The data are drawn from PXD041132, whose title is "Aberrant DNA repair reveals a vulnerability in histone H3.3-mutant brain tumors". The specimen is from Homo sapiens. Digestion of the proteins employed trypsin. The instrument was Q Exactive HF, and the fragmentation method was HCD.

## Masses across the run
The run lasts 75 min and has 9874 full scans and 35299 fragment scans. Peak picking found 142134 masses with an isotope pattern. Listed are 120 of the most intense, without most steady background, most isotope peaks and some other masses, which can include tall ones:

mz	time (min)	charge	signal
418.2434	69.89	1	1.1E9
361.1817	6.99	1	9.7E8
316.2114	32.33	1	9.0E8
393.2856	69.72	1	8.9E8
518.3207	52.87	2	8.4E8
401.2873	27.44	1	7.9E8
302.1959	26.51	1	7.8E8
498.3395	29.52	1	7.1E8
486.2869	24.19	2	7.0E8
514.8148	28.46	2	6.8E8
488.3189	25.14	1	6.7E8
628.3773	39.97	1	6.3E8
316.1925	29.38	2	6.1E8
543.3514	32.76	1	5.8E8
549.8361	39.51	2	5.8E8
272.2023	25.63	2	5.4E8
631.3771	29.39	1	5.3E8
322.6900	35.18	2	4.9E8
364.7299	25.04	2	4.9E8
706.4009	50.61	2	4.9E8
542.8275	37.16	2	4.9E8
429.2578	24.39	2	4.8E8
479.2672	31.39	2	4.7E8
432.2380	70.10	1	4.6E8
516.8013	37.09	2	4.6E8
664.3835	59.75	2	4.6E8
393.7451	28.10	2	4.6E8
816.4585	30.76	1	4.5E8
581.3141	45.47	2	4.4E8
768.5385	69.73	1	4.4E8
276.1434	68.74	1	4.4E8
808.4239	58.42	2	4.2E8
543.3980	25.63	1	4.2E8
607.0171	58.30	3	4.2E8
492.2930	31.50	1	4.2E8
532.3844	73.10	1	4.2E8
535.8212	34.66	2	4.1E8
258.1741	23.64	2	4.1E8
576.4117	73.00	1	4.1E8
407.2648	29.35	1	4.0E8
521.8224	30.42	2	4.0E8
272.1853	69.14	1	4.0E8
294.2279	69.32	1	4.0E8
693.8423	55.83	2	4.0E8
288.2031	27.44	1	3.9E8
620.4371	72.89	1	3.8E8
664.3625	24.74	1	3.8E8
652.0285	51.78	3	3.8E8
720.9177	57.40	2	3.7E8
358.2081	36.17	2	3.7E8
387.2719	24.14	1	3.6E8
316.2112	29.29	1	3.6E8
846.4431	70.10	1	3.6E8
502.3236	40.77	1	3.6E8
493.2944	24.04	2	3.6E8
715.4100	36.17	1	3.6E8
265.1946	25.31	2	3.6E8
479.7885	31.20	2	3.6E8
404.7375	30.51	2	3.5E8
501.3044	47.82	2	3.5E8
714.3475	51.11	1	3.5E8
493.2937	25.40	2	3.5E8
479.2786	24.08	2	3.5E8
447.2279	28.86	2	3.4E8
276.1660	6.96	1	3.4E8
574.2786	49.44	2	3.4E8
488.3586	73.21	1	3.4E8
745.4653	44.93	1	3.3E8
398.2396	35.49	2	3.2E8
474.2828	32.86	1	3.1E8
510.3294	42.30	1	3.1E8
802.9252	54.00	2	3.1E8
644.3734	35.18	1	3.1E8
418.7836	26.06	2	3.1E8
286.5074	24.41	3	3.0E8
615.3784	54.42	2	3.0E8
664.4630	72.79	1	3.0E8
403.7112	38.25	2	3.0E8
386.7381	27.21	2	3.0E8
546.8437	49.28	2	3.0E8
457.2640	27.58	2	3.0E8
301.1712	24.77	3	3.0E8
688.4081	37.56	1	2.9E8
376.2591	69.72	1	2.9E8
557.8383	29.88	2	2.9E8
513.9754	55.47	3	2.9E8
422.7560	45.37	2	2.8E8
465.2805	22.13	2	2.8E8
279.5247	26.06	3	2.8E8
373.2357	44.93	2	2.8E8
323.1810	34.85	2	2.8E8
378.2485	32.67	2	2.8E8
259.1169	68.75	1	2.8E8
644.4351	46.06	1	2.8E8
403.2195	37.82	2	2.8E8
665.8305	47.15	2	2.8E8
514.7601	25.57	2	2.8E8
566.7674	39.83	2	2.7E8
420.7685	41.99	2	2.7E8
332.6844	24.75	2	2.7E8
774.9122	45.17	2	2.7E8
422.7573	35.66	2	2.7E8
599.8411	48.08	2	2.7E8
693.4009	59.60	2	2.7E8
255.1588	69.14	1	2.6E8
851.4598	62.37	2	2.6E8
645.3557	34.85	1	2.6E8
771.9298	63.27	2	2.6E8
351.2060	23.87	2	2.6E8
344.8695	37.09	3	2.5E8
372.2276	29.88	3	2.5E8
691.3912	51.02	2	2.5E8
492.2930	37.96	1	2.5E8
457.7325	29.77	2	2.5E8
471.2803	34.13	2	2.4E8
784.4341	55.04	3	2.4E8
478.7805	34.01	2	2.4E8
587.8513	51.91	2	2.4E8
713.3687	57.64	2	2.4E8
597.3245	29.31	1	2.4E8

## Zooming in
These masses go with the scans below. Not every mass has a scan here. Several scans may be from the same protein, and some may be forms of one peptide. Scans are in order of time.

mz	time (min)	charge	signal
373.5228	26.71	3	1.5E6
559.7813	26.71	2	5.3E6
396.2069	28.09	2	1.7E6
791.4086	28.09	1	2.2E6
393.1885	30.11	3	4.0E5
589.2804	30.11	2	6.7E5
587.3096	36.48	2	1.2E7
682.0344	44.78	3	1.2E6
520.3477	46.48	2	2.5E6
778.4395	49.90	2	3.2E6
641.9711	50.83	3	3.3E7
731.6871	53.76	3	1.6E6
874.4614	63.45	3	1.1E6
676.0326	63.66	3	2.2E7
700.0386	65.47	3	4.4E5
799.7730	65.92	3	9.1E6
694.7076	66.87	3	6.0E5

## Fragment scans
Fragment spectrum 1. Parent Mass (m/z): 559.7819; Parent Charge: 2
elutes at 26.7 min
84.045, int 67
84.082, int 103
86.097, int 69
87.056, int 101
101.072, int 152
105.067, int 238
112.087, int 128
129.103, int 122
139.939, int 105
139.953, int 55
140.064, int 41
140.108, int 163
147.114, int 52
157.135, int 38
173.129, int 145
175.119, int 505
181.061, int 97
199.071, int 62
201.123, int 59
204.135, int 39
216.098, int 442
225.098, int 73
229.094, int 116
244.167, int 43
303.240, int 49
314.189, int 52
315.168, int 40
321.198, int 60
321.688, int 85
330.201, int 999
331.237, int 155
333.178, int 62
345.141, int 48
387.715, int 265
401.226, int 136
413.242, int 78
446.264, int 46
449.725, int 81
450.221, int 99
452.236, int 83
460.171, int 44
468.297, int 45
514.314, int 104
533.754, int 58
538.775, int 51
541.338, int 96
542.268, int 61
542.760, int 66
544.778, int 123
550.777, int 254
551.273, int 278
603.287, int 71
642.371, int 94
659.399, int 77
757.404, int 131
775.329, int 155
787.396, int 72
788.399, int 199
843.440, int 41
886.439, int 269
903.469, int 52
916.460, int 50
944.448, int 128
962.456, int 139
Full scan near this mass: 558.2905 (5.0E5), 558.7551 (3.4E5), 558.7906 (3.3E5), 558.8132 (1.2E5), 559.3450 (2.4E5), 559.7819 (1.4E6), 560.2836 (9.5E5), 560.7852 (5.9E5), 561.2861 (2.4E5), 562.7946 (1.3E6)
Rank 1: SQEDQLSRR
Probability correct: 0.99
From: Charged multivesicular body protein 1a (CHMP1A, Q9HD42)
Fragment ions:
  84.05 Imm-E-H2O
  86.10 Imm-L/I
  101.07 Imm-Q
  112.09 Imm-R-NH3
  173.13 int. LS-CO
  175.12 y1
  199.07 b2-NH3
  201.12 int. LS
  216.10 b2
  314.19 y2-NH3
  321.20 y5-H2O^2
  321.69 y5-NH3^2
  330.20 y5^2
  345.14 b3
  387.72 y6^2
  401.23 y3-NH3
  452.24 y7^2
  460.17 b4
  514.31 y4-NH3
  550.78 precursor-H2O^2
  551.27 precursor-NH3^2
  642.37 y5-NH3
  659.40 y5
  757.40 y6-NH3
  886.44 y7-NH3
  903.47 y7
  944.45 b8

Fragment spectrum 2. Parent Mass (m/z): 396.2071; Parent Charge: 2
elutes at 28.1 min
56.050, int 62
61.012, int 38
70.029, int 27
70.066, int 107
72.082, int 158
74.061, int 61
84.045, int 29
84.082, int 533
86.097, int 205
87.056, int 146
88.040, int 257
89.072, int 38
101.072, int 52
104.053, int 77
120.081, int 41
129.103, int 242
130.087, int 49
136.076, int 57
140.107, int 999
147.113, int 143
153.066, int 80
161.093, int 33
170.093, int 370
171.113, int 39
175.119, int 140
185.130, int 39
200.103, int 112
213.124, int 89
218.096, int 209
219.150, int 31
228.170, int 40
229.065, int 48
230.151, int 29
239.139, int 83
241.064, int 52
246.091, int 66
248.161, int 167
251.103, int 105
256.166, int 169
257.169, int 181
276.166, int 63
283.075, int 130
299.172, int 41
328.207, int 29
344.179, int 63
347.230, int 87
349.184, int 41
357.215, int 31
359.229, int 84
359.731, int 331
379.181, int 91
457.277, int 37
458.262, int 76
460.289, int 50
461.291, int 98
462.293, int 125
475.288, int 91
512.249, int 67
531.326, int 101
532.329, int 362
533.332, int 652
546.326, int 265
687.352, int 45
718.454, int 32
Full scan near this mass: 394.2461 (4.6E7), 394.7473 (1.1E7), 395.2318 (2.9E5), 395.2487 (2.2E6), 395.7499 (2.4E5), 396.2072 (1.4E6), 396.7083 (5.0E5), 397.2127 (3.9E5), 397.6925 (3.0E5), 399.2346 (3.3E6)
Rank 1: NMAQVTK
Probability correct: 0.99
From: Charged multivesicular body protein 1a (CHMP1A, Q9HD42)
Fragment ions:
  72.08 Imm-V
  74.06 Imm-T
  84.05 Imm-Q-NH3
  84.08 Imm-K-NH3
  87.06 a1
  101.07 Imm-Q
  104.05 Imm-M
  129.10 y1-H2O
  130.09 y1-NH3
  147.11 y1
  218.10 a2
  229.07 b2-NH3
  230.15 y2-H2O
  246.09 b2
  248.16 y2
  347.23 y3
  457.28 y4-H2O
  458.26 y4-NH3
  475.29 y4
  546.33 y5

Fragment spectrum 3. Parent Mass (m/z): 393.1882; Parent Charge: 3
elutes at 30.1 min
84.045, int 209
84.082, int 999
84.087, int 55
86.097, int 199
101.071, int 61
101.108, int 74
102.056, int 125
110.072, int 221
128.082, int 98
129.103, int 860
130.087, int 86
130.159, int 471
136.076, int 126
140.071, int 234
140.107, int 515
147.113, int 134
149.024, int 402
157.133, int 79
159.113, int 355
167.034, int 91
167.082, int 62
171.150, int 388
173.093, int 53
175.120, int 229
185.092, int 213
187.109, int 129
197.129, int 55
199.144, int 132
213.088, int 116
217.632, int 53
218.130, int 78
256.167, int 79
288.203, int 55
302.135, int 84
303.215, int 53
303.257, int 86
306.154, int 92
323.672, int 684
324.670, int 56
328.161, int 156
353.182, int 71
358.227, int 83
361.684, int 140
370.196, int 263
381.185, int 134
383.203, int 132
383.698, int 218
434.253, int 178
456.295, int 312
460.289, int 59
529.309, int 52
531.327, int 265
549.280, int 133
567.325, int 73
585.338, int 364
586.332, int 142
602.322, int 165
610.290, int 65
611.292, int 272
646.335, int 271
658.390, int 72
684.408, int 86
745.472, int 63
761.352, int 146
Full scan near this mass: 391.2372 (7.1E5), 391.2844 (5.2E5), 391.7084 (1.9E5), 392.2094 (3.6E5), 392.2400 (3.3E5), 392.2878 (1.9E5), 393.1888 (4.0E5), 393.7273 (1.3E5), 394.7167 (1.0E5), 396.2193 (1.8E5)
Rank 1: ETSVDPDMRK
Probability correct: 0.99
From: Sepiapterin reductase (SPR, P35270)
Fragment ions:
  84.05 Imm-E-H2O
  84.08 Imm-K-NH3
  101.11 Imm-K
  102.06 a1
  129.10 y1-H2O
  130.09 y1-NH3
  147.11 y1
  213.09 b2-H2O
  217.63 y3^2
  303.22 y2
  323.67 y5^2
  381.19 y6^2
  434.25 y3
  549.28 y4
  646.34 y5

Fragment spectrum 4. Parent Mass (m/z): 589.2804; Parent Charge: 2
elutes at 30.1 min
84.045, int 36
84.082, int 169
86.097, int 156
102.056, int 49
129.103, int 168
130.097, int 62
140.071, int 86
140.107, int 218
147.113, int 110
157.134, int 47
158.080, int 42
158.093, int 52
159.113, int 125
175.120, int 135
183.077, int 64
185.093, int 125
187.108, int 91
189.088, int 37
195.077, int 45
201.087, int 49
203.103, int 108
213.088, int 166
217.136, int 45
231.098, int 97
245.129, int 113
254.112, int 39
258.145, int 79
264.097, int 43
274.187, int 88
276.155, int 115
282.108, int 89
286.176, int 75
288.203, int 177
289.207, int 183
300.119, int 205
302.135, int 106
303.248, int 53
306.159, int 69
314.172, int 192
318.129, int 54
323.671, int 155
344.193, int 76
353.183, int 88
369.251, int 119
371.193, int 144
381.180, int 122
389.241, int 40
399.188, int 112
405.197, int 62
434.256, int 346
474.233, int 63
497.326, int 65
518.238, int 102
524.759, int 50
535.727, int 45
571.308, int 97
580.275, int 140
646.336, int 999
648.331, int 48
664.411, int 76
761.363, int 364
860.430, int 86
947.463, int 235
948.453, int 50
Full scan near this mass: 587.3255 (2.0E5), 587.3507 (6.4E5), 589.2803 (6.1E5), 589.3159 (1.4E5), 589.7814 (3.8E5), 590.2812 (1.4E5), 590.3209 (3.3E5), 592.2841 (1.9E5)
The same neutral mass as scan 3, at another charge and at about the same time. Recurring here: scan 3's y1, y3, y5 and y5^2.
Rank 1: ETSVDPDMRK
Probability correct: 0.99
From: Sepiapterin reductase (SPR, P35270)
Fragment ions:
  84.05 Imm-E-H2O
  84.08 Imm-K-NH3
  102.06 a1
  129.10 y1-H2O
  147.11 y1
  159.11 int. SV-CO
  187.11 int. SV
  189.09 int. TS
  203.10 a2
  213.09 b2-H2O
  231.10 b2
  300.12 b3-H2O
  302.14 int. SVD
  318.13 b3
  323.67 y5^2
  399.19 b4-H2O
  434.26 y3
  474.23 y8^2
  524.76 y9^2
  580.28 precursor-H2O^2
  646.34 y5
  761.36 y6
  860.43 y7
  947.46 y8

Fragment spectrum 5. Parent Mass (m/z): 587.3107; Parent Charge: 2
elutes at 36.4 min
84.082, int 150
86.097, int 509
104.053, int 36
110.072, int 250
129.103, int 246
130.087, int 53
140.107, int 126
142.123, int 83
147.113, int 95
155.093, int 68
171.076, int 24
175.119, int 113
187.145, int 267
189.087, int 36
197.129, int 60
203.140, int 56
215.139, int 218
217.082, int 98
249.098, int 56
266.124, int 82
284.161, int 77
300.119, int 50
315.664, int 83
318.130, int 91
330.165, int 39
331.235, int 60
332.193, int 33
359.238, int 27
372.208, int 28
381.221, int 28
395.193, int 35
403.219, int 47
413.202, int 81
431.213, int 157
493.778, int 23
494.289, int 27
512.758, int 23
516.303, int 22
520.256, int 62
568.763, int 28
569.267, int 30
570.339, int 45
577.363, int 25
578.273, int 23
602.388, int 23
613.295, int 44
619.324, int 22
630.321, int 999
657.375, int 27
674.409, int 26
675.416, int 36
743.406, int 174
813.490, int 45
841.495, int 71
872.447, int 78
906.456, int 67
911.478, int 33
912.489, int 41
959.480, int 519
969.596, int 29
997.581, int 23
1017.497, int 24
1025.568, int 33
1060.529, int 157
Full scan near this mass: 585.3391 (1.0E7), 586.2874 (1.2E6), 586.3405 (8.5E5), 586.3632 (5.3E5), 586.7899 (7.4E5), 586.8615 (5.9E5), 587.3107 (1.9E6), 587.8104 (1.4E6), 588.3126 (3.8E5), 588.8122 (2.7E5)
Rank 1: ITSEIPQTER
Probability correct: 0.99
From: SAP domain-containing ribonucleoprotein (SARNP, P82979)
Fragment ions:
  86.10 Imm-L/I
  171.08 int. TS-H2O
  175.12 y1
  187.15 a2
  189.09 int. TS
  197.13 b2-H2O
  215.14 b2
  217.08 int. SE
  284.16 b3-H2O
  300.12 int. TSE-H2O
  315.66 y5^2
  318.13 int. TSE
  330.17 int. SEI
  372.21 y6^2
  403.22 a4
  413.20 b4-H2O
  431.21 b4
  613.30 y5-NH3
  630.32 y5
  743.41 y6
  872.45 y7
  959.48 y8
  1060.53 y9

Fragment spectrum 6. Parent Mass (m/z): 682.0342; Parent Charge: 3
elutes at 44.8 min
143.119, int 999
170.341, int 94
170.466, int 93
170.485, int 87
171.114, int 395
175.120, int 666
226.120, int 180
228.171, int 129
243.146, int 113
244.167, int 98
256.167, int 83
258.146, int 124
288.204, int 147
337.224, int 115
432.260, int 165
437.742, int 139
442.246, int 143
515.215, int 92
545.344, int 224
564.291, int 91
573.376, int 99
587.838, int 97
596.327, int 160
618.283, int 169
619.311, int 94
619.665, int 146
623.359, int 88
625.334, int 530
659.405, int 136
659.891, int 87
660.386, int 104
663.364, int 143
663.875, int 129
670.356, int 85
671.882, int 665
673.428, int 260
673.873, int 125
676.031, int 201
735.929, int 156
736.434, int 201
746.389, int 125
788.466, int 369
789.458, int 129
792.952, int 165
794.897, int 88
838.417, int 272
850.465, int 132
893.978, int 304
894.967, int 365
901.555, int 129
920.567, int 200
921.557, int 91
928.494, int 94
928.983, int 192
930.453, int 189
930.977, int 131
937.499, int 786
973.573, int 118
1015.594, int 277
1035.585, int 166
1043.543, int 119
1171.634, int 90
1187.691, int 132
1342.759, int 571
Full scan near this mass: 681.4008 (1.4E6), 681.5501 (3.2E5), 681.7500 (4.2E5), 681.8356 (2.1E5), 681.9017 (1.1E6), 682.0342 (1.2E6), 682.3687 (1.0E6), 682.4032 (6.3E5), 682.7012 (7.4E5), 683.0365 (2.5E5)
Rank 1: GLSSDNKPMVNLDKLKER
Probability correct: 0.99
From: SAP domain-containing ribonucleoprotein (SARNP, P82979)
Fragment ions:
  143.12 a2
  171.11 b2
  175.12 y1
  243.15 int. NK
  258.15 b3
  337.22 y5^2
  432.26 y3
  545.34 y4
  596.33 y15^3
  623.36 y10^2
  625.33 y16^3
  663.36 y11-NH3^2
  671.88 y11^2
  676.03 precursor-H2O^3
  735.93 y12^2
  736.43 y12^2 isotope
  788.47 y6
  792.95 y13^2
  850.47 y14^2
  893.98 y15^2
  901.56 y7
  928.49 y16-H2O^2
  928.98 y16-NH3^2
  937.50 y16^2
  1015.59 y8
  1342.76 y11

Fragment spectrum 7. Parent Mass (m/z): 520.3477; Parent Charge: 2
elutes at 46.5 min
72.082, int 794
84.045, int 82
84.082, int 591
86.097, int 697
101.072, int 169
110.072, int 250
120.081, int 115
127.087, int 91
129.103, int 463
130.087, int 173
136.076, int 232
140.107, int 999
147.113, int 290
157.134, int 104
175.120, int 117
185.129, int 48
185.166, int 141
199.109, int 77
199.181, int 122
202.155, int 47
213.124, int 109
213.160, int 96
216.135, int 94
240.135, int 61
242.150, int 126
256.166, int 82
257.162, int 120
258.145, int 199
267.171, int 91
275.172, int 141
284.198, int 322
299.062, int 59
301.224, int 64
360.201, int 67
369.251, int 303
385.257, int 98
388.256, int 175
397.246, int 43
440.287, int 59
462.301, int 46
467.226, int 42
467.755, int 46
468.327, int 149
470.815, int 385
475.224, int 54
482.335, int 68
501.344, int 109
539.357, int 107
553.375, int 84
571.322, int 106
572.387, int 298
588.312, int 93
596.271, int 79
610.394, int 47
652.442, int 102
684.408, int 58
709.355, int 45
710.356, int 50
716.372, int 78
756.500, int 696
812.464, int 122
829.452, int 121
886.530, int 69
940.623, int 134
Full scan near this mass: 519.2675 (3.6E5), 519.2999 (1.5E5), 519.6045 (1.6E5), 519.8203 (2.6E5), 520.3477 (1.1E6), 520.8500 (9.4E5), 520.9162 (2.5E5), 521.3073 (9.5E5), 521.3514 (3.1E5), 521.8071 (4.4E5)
Rank 1: VK(+56.03)K(+56.03)ALLQK
Probability correct: 0.90
From: Charged multivesicular body protein 1a (CHMP1A, Q9HD42)
Fragment ions:
  72.08 Imm-V
  84.05 Imm-Q-NH3
  84.08 Imm-K-NH3
  86.10 Imm-L/I
  101.07 Imm-Q
  129.10 y1-H2O
  130.09 y1-NH3
  147.11 y1
  157.13 int. AL-CO
  185.13 int. AL
  242.15 int. LQ
  256.17 int. K(+56.03)A
  257.16 y2-H2O
  258.15 y2-NH3
  267.17 b2-NH3
  275.17 y2
  284.20 b2
  369.25 int. K(+56.03)K(+56.03)
  388.26 y3
  440.29 int. K(+56.03)K(+56.03)A
  462.30 y7-NH3^2
  470.82 y7^2
  482.34 int. K(+56.03)ALL
  501.34 y4
  539.36 b4
  553.38 int. K(+56.03)K(+56.03)AL
  652.44 b5
  756.50 y6
  940.62 y7

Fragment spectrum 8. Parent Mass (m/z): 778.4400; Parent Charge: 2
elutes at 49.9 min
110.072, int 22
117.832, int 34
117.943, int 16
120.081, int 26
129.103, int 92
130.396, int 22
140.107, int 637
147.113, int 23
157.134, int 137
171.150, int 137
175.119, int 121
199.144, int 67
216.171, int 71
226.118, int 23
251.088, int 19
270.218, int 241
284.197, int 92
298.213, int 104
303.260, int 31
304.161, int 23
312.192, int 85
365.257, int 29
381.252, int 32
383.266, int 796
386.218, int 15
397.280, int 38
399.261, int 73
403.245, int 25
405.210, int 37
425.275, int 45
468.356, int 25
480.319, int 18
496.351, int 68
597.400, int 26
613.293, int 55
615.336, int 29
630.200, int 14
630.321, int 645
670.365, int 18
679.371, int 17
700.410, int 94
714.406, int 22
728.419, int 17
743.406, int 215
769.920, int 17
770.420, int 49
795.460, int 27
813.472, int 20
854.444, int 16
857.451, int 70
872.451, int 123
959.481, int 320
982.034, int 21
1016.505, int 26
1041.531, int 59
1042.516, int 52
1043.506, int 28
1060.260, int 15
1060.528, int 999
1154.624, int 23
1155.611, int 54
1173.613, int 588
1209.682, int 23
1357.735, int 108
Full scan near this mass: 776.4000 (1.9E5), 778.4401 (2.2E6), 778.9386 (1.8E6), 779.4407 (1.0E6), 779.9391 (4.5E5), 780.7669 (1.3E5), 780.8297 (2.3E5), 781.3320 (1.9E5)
Relative to scan 5, this peptide measures about 382.26 Da heavier. Shared peaks include scan 5's y1, y5, y6, y7, y8 and y9. Moved by the same mass: scan 5's b2 to 597.40 (b5 here), b4 to 813.47 (b7 here).
Rank 1: VVK(+56.03)ITSEIPQTER
Probability correct: 0.90
From: SAP domain-containing ribonucleoprotein (SARNP, P82979)
Fragment ions:
  171.15 a2
  175.12 y1
  199.14 b2
  226.12 int. PQ
  270.22 int. K(+56.03)I-CO
  284.20 int. VK(+56.03)
  298.21 int. K(+56.03)I
  304.16 y2
  365.26 b3-H2O
  381.25 int. K(+56.03)IT-H2O
  383.27 b3
  397.28 int. VK(+56.03)I
  399.26 int. K(+56.03)IT
  405.21 y3
  468.36 a4
  496.35 b4
  597.40 b5
  613.29 y5-NH3
  630.32 y5
  670.37 y11-H2O^2
  679.37 y11^2
  743.41 y6
  769.92 precursor-NH3^2
  795.46 b7-H2O
  813.47 b7
  854.44 y7-H2O
  872.45 y7
  959.48 y8
  1042.52 y9-H2O
  1043.51 y9-NH3
  1060.53 y9
  1155.61 y10-H2O
  1173.61 y10
  1357.74 y11

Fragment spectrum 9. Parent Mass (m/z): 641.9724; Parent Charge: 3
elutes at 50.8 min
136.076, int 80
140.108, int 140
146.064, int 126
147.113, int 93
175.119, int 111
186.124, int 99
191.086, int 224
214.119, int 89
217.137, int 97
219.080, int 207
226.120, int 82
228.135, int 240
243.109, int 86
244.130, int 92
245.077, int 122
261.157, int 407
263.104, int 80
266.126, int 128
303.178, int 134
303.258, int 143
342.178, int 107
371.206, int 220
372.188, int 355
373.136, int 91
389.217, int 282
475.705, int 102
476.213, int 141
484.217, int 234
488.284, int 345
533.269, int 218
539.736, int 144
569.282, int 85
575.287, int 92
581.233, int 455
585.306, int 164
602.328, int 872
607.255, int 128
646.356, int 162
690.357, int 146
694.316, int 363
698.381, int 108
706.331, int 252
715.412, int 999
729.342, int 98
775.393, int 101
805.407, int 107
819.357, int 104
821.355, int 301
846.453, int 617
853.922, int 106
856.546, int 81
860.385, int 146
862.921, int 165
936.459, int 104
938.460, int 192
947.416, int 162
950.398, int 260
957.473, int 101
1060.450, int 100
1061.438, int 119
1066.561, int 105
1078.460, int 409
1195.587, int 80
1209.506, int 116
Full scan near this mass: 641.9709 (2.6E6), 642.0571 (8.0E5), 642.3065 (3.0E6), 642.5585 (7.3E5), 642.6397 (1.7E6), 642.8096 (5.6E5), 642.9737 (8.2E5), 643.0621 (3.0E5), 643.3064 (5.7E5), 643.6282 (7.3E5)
Rank 1: MSMKEVDEQMLNVQNK
Probability correct: 0.99
From: Tubulin beta chain (TUBB, P07437) (or a close relative)
Fragment ions:
  147.11 y1
  186.12 int. NV-CO
  191.09 a2
  214.12 int. NV
  219.08 b2
  228.14 int. LN
  243.11 int. QN
  244.13 y2-NH3
  245.08 int. DE
  261.16 y2
  342.18 int. NVQ
  371.21 y3-H2O
  372.19 y3-NH3
  373.14 int. DEQ
  389.22 y3
  475.71 b8^2
  488.28 y4
  539.74 b9^2
  569.28 y14^3
  585.31 y5-NH3
  602.33 y5
  607.26 b5
  698.38 y6-NH3
  706.33 b6
  715.41 y6
  821.36 b7
  846.45 y7
  950.40 b8
  1060.45 b9-H2O
  1061.44 b9-NH3
  1078.46 b9
  1209.51 b10

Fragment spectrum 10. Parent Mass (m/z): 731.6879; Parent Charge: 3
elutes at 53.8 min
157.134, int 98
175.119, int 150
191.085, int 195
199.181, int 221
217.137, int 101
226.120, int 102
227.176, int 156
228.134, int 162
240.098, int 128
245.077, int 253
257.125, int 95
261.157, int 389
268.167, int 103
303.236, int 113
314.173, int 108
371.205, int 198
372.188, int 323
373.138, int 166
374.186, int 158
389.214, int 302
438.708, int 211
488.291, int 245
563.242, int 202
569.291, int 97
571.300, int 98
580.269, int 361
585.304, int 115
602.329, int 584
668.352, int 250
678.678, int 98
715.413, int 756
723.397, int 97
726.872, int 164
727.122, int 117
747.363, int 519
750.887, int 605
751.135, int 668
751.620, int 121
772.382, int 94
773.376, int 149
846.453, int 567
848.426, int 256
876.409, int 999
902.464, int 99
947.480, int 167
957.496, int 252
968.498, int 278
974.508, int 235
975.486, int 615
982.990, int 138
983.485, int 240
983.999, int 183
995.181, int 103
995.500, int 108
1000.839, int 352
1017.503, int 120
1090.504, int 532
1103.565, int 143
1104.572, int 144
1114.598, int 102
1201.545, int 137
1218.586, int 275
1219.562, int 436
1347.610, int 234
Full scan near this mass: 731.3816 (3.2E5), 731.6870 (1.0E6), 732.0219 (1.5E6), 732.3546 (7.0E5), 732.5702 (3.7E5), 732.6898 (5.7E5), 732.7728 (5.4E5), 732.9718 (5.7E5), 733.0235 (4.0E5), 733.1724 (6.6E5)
Relative to scan 9, this peptide measures about 269.15 Da heavier. The peaks in common include scan 9's y2, y3, y4, y5, y6 and y7. Moved by the same mass: scan 9's b5 to 876.41 (b7 here), b6 to 975.49 (b8 here), b7 to 1090.50 (b9 here), b8 to 1219.56 (b10 here), b9 to 1347.61 (b11 here).
Rank 1: GRMSMK(+56.03)EVDEQMLNVQNK
Probability correct: 0.90
From: Tubulin beta chain (TUBB, P07437) (or a close relative)
Fragment ions:
  228.13 int. LN
  245.08 int. DE
  261.16 y2
  314.17 int. K(+56.03)E
  371.21 y3-H2O
  372.19 y3-NH3
  373.14 int. DEQ
  374.19 b6^2
  389.21 y3
  438.71 b7^2
  488.29 y4
  563.24 b5
  585.30 y5-NH3
  602.33 y5
  715.41 y6
  747.36 b6
  846.45 y7
  876.41 b7
  947.48 a8
  957.50 y8-NH3
  974.51 y8
  975.49 b8
  1090.50 b9
  1103.57 y9
  1104.57 y9 isotope
  1201.55 b10-H2O
  1218.59 y10
  1219.56 b10
  1347.61 b11

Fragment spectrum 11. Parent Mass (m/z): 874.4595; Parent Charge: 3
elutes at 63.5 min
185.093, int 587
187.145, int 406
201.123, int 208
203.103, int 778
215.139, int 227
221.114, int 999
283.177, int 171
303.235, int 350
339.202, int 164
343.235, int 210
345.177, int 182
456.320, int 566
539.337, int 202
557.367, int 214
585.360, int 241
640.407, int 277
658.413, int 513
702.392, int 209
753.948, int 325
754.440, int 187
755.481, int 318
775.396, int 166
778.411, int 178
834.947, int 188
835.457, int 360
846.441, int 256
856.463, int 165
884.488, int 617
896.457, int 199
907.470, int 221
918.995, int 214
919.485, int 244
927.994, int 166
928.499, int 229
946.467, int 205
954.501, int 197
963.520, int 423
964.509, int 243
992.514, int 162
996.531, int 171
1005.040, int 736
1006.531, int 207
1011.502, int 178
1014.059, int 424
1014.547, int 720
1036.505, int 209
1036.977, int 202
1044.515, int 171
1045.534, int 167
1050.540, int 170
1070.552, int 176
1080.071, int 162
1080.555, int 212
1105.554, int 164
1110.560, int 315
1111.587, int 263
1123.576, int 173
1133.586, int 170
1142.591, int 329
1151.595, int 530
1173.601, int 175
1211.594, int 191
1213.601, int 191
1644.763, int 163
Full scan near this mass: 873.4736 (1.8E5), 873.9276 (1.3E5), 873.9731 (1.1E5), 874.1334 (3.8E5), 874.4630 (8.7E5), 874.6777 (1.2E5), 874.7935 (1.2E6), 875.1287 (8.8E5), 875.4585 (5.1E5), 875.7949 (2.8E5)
Rank 1: TLKLTTPTYGDLNHLVSATMSGVTT
Probability correct: 0.99
From: Tubulin beta chain (TUBB, P07437) (or a close relative)
Fragment ions:
  187.15 a2
  201.12 int. VT
  203.10 y2-H2O
  215.14 b2
  221.11 y2
  343.24 b3
  345.18 int. SGVT
  456.32 b4
  557.37 b5
  640.41 b6-H2O
  658.41 b6
  778.41 b14^2
  834.95 b15^2
  884.49 b16^2
  919.00 b17-H2O^2
  919.49 b17-NH3^2
  963.52 b18^2
  1005.04 b19-H2O^2
  1070.55 b20-H2O^2
  1142.59 b22-H2O^2
  1151.60 b22^2

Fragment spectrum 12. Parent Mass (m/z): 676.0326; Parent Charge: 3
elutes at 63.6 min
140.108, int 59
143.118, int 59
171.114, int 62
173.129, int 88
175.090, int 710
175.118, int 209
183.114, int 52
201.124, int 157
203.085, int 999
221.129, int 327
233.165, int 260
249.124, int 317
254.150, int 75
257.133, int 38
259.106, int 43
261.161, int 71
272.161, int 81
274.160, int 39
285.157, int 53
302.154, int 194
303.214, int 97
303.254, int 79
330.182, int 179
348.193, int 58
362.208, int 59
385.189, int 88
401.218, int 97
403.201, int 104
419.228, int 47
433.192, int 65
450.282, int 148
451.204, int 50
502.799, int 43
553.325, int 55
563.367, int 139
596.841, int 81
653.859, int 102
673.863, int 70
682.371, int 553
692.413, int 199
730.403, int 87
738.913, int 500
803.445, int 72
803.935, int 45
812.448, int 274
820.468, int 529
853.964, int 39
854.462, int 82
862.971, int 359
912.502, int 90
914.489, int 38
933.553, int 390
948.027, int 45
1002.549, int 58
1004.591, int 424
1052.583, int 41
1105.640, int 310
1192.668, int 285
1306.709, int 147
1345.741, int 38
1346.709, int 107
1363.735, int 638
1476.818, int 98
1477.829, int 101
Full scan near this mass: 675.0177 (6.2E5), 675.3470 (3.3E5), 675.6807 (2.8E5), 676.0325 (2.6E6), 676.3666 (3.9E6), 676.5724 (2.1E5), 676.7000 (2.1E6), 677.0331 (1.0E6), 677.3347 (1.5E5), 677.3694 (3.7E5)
Rank 1: MAVTFIGNSTAIQELFKR
Probability correct: 0.99
From: Tubulin beta chain (TUBB, P07437)
Fragment ions:
  143.12 int. AV-CO
  171.11 int. AV
  173.13 int. VT-CO
  175.09 a2
  175.12 y1
  183.11 int. VT-H2O
  201.12 int. VT
  203.09 b2
  221.13 int. TF-CO
  233.17 int. FI-CO
  249.12 int. TF
  254.15 int. AVT-H2O
  259.11 int. GNS
  261.16 int. FI
  272.16 int. AVT
  274.16 a3
  285.16 int. IGN
  302.15 b3
  303.21 y2
  330.18 int. VTF-H2O
  348.19 int. VTF
  362.21 int. TFI
  385.19 b4-H2O
  403.20 b4
  419.23 int. AVTF
  450.28 y3
  502.80 y8^2
  553.33 y9^2
  563.37 y4
  596.84 y10^2
  653.86 y11^2
  673.86 y12-NH3^2
  682.37 y12^2
  692.41 y5
  730.40 y13-NH3^2
  738.91 y13^2
  803.45 y6-NH3
  803.94 y14-NH3^2
  812.45 y14^2
  820.47 y6
  853.96 y15-H2O^2
  854.46 y15-NH3^2
  862.97 y15^2
  912.50 y16^2
  933.55 y7
  948.03 y17^2
  1004.59 y8
  1105.64 y9
  1192.67 y10
  1306.71 y11
  1346.71 y12-NH3
  1363.74 y12
  1476.82 y13
  1477.83 y13 isotope

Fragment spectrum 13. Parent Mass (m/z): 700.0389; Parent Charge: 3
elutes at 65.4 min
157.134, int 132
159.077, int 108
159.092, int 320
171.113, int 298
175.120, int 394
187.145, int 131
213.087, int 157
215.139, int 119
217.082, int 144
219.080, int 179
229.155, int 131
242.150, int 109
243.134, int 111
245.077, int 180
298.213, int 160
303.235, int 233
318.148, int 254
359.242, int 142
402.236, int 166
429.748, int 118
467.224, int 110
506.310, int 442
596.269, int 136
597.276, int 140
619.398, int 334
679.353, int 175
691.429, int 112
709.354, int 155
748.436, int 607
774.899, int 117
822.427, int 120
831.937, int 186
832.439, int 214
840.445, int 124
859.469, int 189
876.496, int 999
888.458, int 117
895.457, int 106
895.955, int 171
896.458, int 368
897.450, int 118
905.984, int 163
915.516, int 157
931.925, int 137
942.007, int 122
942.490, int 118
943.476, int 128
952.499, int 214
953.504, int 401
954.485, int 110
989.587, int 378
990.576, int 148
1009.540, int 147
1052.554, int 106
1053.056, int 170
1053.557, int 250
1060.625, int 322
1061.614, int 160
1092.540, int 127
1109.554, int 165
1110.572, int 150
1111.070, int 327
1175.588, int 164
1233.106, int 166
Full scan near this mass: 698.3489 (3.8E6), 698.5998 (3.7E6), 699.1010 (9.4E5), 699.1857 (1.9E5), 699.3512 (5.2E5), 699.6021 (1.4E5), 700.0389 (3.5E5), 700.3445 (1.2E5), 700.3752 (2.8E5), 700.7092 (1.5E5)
Rank 1: M(+15.99)AVTFIGNSTAIQELFK(+56.03)R
Probability correct: 0.90
From: Tubulin beta chain (TUBB, P07437)
Fragment ions:
  171.11 int. AV
  175.12 y1
  215.14 int. EL-CO
  219.08 b2
  242.15 int. IQ
  243.13 int. EL
  318.15 b3
  359.24 y2
  429.75 y6-H2O^2
  506.31 y3
  619.40 y4
  679.35 b6
  748.44 y5
  831.94 y14-NH3^2
  832.44 y14-NH3^2 isotope
  859.47 y6-NH3
  876.50 y6
  953.50 b17-H2O^2
  989.59 y7
  1060.63 y8

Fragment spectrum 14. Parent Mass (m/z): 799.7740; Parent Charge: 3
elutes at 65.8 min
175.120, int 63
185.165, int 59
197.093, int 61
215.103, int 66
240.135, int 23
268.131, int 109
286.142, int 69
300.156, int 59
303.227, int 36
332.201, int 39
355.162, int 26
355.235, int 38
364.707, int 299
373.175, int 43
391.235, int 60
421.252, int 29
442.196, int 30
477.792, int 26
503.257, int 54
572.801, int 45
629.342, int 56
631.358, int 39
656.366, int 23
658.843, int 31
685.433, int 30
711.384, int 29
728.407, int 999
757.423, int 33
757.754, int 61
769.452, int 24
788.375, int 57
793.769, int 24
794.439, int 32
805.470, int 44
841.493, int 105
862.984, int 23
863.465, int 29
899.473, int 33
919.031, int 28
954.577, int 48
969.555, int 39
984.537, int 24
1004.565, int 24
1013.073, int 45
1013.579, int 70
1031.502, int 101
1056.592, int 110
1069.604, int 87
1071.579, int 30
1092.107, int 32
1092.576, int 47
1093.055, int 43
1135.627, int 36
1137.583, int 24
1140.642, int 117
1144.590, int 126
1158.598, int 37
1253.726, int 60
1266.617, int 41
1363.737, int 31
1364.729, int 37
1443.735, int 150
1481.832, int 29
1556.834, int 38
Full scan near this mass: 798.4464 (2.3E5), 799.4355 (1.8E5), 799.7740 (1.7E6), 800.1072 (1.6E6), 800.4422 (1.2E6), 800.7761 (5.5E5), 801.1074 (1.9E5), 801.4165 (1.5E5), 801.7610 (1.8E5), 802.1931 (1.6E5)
Rank 1: unknown

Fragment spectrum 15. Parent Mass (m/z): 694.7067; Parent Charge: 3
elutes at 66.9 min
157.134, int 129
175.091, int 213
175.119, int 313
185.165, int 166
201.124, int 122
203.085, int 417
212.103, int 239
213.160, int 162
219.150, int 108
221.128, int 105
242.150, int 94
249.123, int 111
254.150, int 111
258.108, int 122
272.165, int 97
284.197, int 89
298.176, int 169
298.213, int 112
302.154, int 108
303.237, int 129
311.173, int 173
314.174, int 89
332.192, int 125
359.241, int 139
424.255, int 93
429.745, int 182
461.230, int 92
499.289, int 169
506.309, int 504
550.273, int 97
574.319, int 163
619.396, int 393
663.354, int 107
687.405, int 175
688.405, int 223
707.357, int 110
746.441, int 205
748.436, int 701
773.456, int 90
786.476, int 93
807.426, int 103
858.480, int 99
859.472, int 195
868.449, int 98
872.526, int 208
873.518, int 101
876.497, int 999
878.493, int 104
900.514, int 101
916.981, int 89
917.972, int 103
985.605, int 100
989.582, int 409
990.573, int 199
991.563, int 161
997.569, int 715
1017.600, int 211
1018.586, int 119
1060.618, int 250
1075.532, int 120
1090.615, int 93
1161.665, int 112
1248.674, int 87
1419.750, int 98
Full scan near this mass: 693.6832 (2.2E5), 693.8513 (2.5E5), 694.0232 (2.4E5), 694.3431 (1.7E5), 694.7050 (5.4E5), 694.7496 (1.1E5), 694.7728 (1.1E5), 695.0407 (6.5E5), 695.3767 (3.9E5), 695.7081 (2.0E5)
Compared with scan 13, the neutral mass is about 16.00 Da lighter. The peaks in common include that scan's y1, y2, y3, y4, y5, y6, y7 and y8. Moved by the same mass: scan 13's b2 to 203.09, b3 to 302.15, b6 to 663.35.
Rank 1: MAVTFIGNSTAIQELFK(+56.03)R
Probability correct: 0.90
From: Tubulin beta chain (TUBB, P07437)
Fragment ions:
  175.09 a2
  175.12 y1
  201.12 int. VT
  203.09 b2
  221.13 int. TF-CO
  242.15 int. IQ
  249.12 int. TF
  258.11 int. QE
  302.15 b3
  359.24 y2
  429.75 y6-H2O^2
  506.31 y3
  550.27 b5
  619.40 y4
  663.35 b6
  748.44 y5
  858.48 y6-H2O
  859.47 y6-NH3
  876.50 y6
  989.58 y7
  1060.62 y8
  1075.53 b11-H2O
  1161.67 y9
  1419.75 y12

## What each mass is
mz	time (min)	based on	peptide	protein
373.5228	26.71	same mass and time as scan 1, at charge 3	SQEDQLSRR	CHMP1A
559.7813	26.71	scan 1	SQEDQLSRR	CHMP1A
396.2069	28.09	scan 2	NMAQVTK	CHMP1A
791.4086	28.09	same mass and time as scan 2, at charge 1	NMAQVTK	CHMP1A
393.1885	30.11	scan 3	ETSVDPDMRK	SPR
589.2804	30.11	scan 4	ETSVDPDMRK	SPR
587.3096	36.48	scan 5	ITSEIPQTER	SARNP
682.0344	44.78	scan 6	GLSSDNKPMVNLDKLKER	SARNP
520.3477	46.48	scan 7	VK(+56.03)K(+56.03)ALLQK	CHMP1A
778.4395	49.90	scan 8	VVK(+56.03)ITSEIPQTER	SARNP
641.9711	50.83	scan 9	MSMKEVDEQMLNVQNK	TUBB (or a close relative)
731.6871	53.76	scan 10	GRMSMK(+56.03)EVDEQMLNVQNK	TUBB (or a close relative)
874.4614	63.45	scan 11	TLKLTTPTYGDLNHLVSATMSGVTT	TUBB (or a close relative)
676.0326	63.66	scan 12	MAVTFIGNSTAIQELFKR	TUBB
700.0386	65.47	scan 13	M(+15.99)AVTFIGNSTAIQELFK(+56.03)R	TUBB
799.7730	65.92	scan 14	unknown	-
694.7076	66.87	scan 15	MAVTFIGNSTAIQELFK(+56.03)R	TUBB

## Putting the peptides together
- Scans 1, 2 and 7: 3 peptides of Charged multivesicular body protein 1a (CHMP1A, Q9HD42). These scans cover residues 33-40, 88-94 and 182-190 of its 196 residues.
- Scans 5, 6 and 8: 3 peptides of SAP domain-containing ribonucleoprotein (SARNP, P82979). These scans cover residues 90-102 and 136-153 of its 210 residues.
- Scans 9, 10, 11, 12, 13 and 15: 4 peptides of Tubulin beta chain (TUBB, P07437). These scans cover residues 214-238, 319-336 and 363-380 of its 444 residues. 3 of the peptides could also come from a close relative.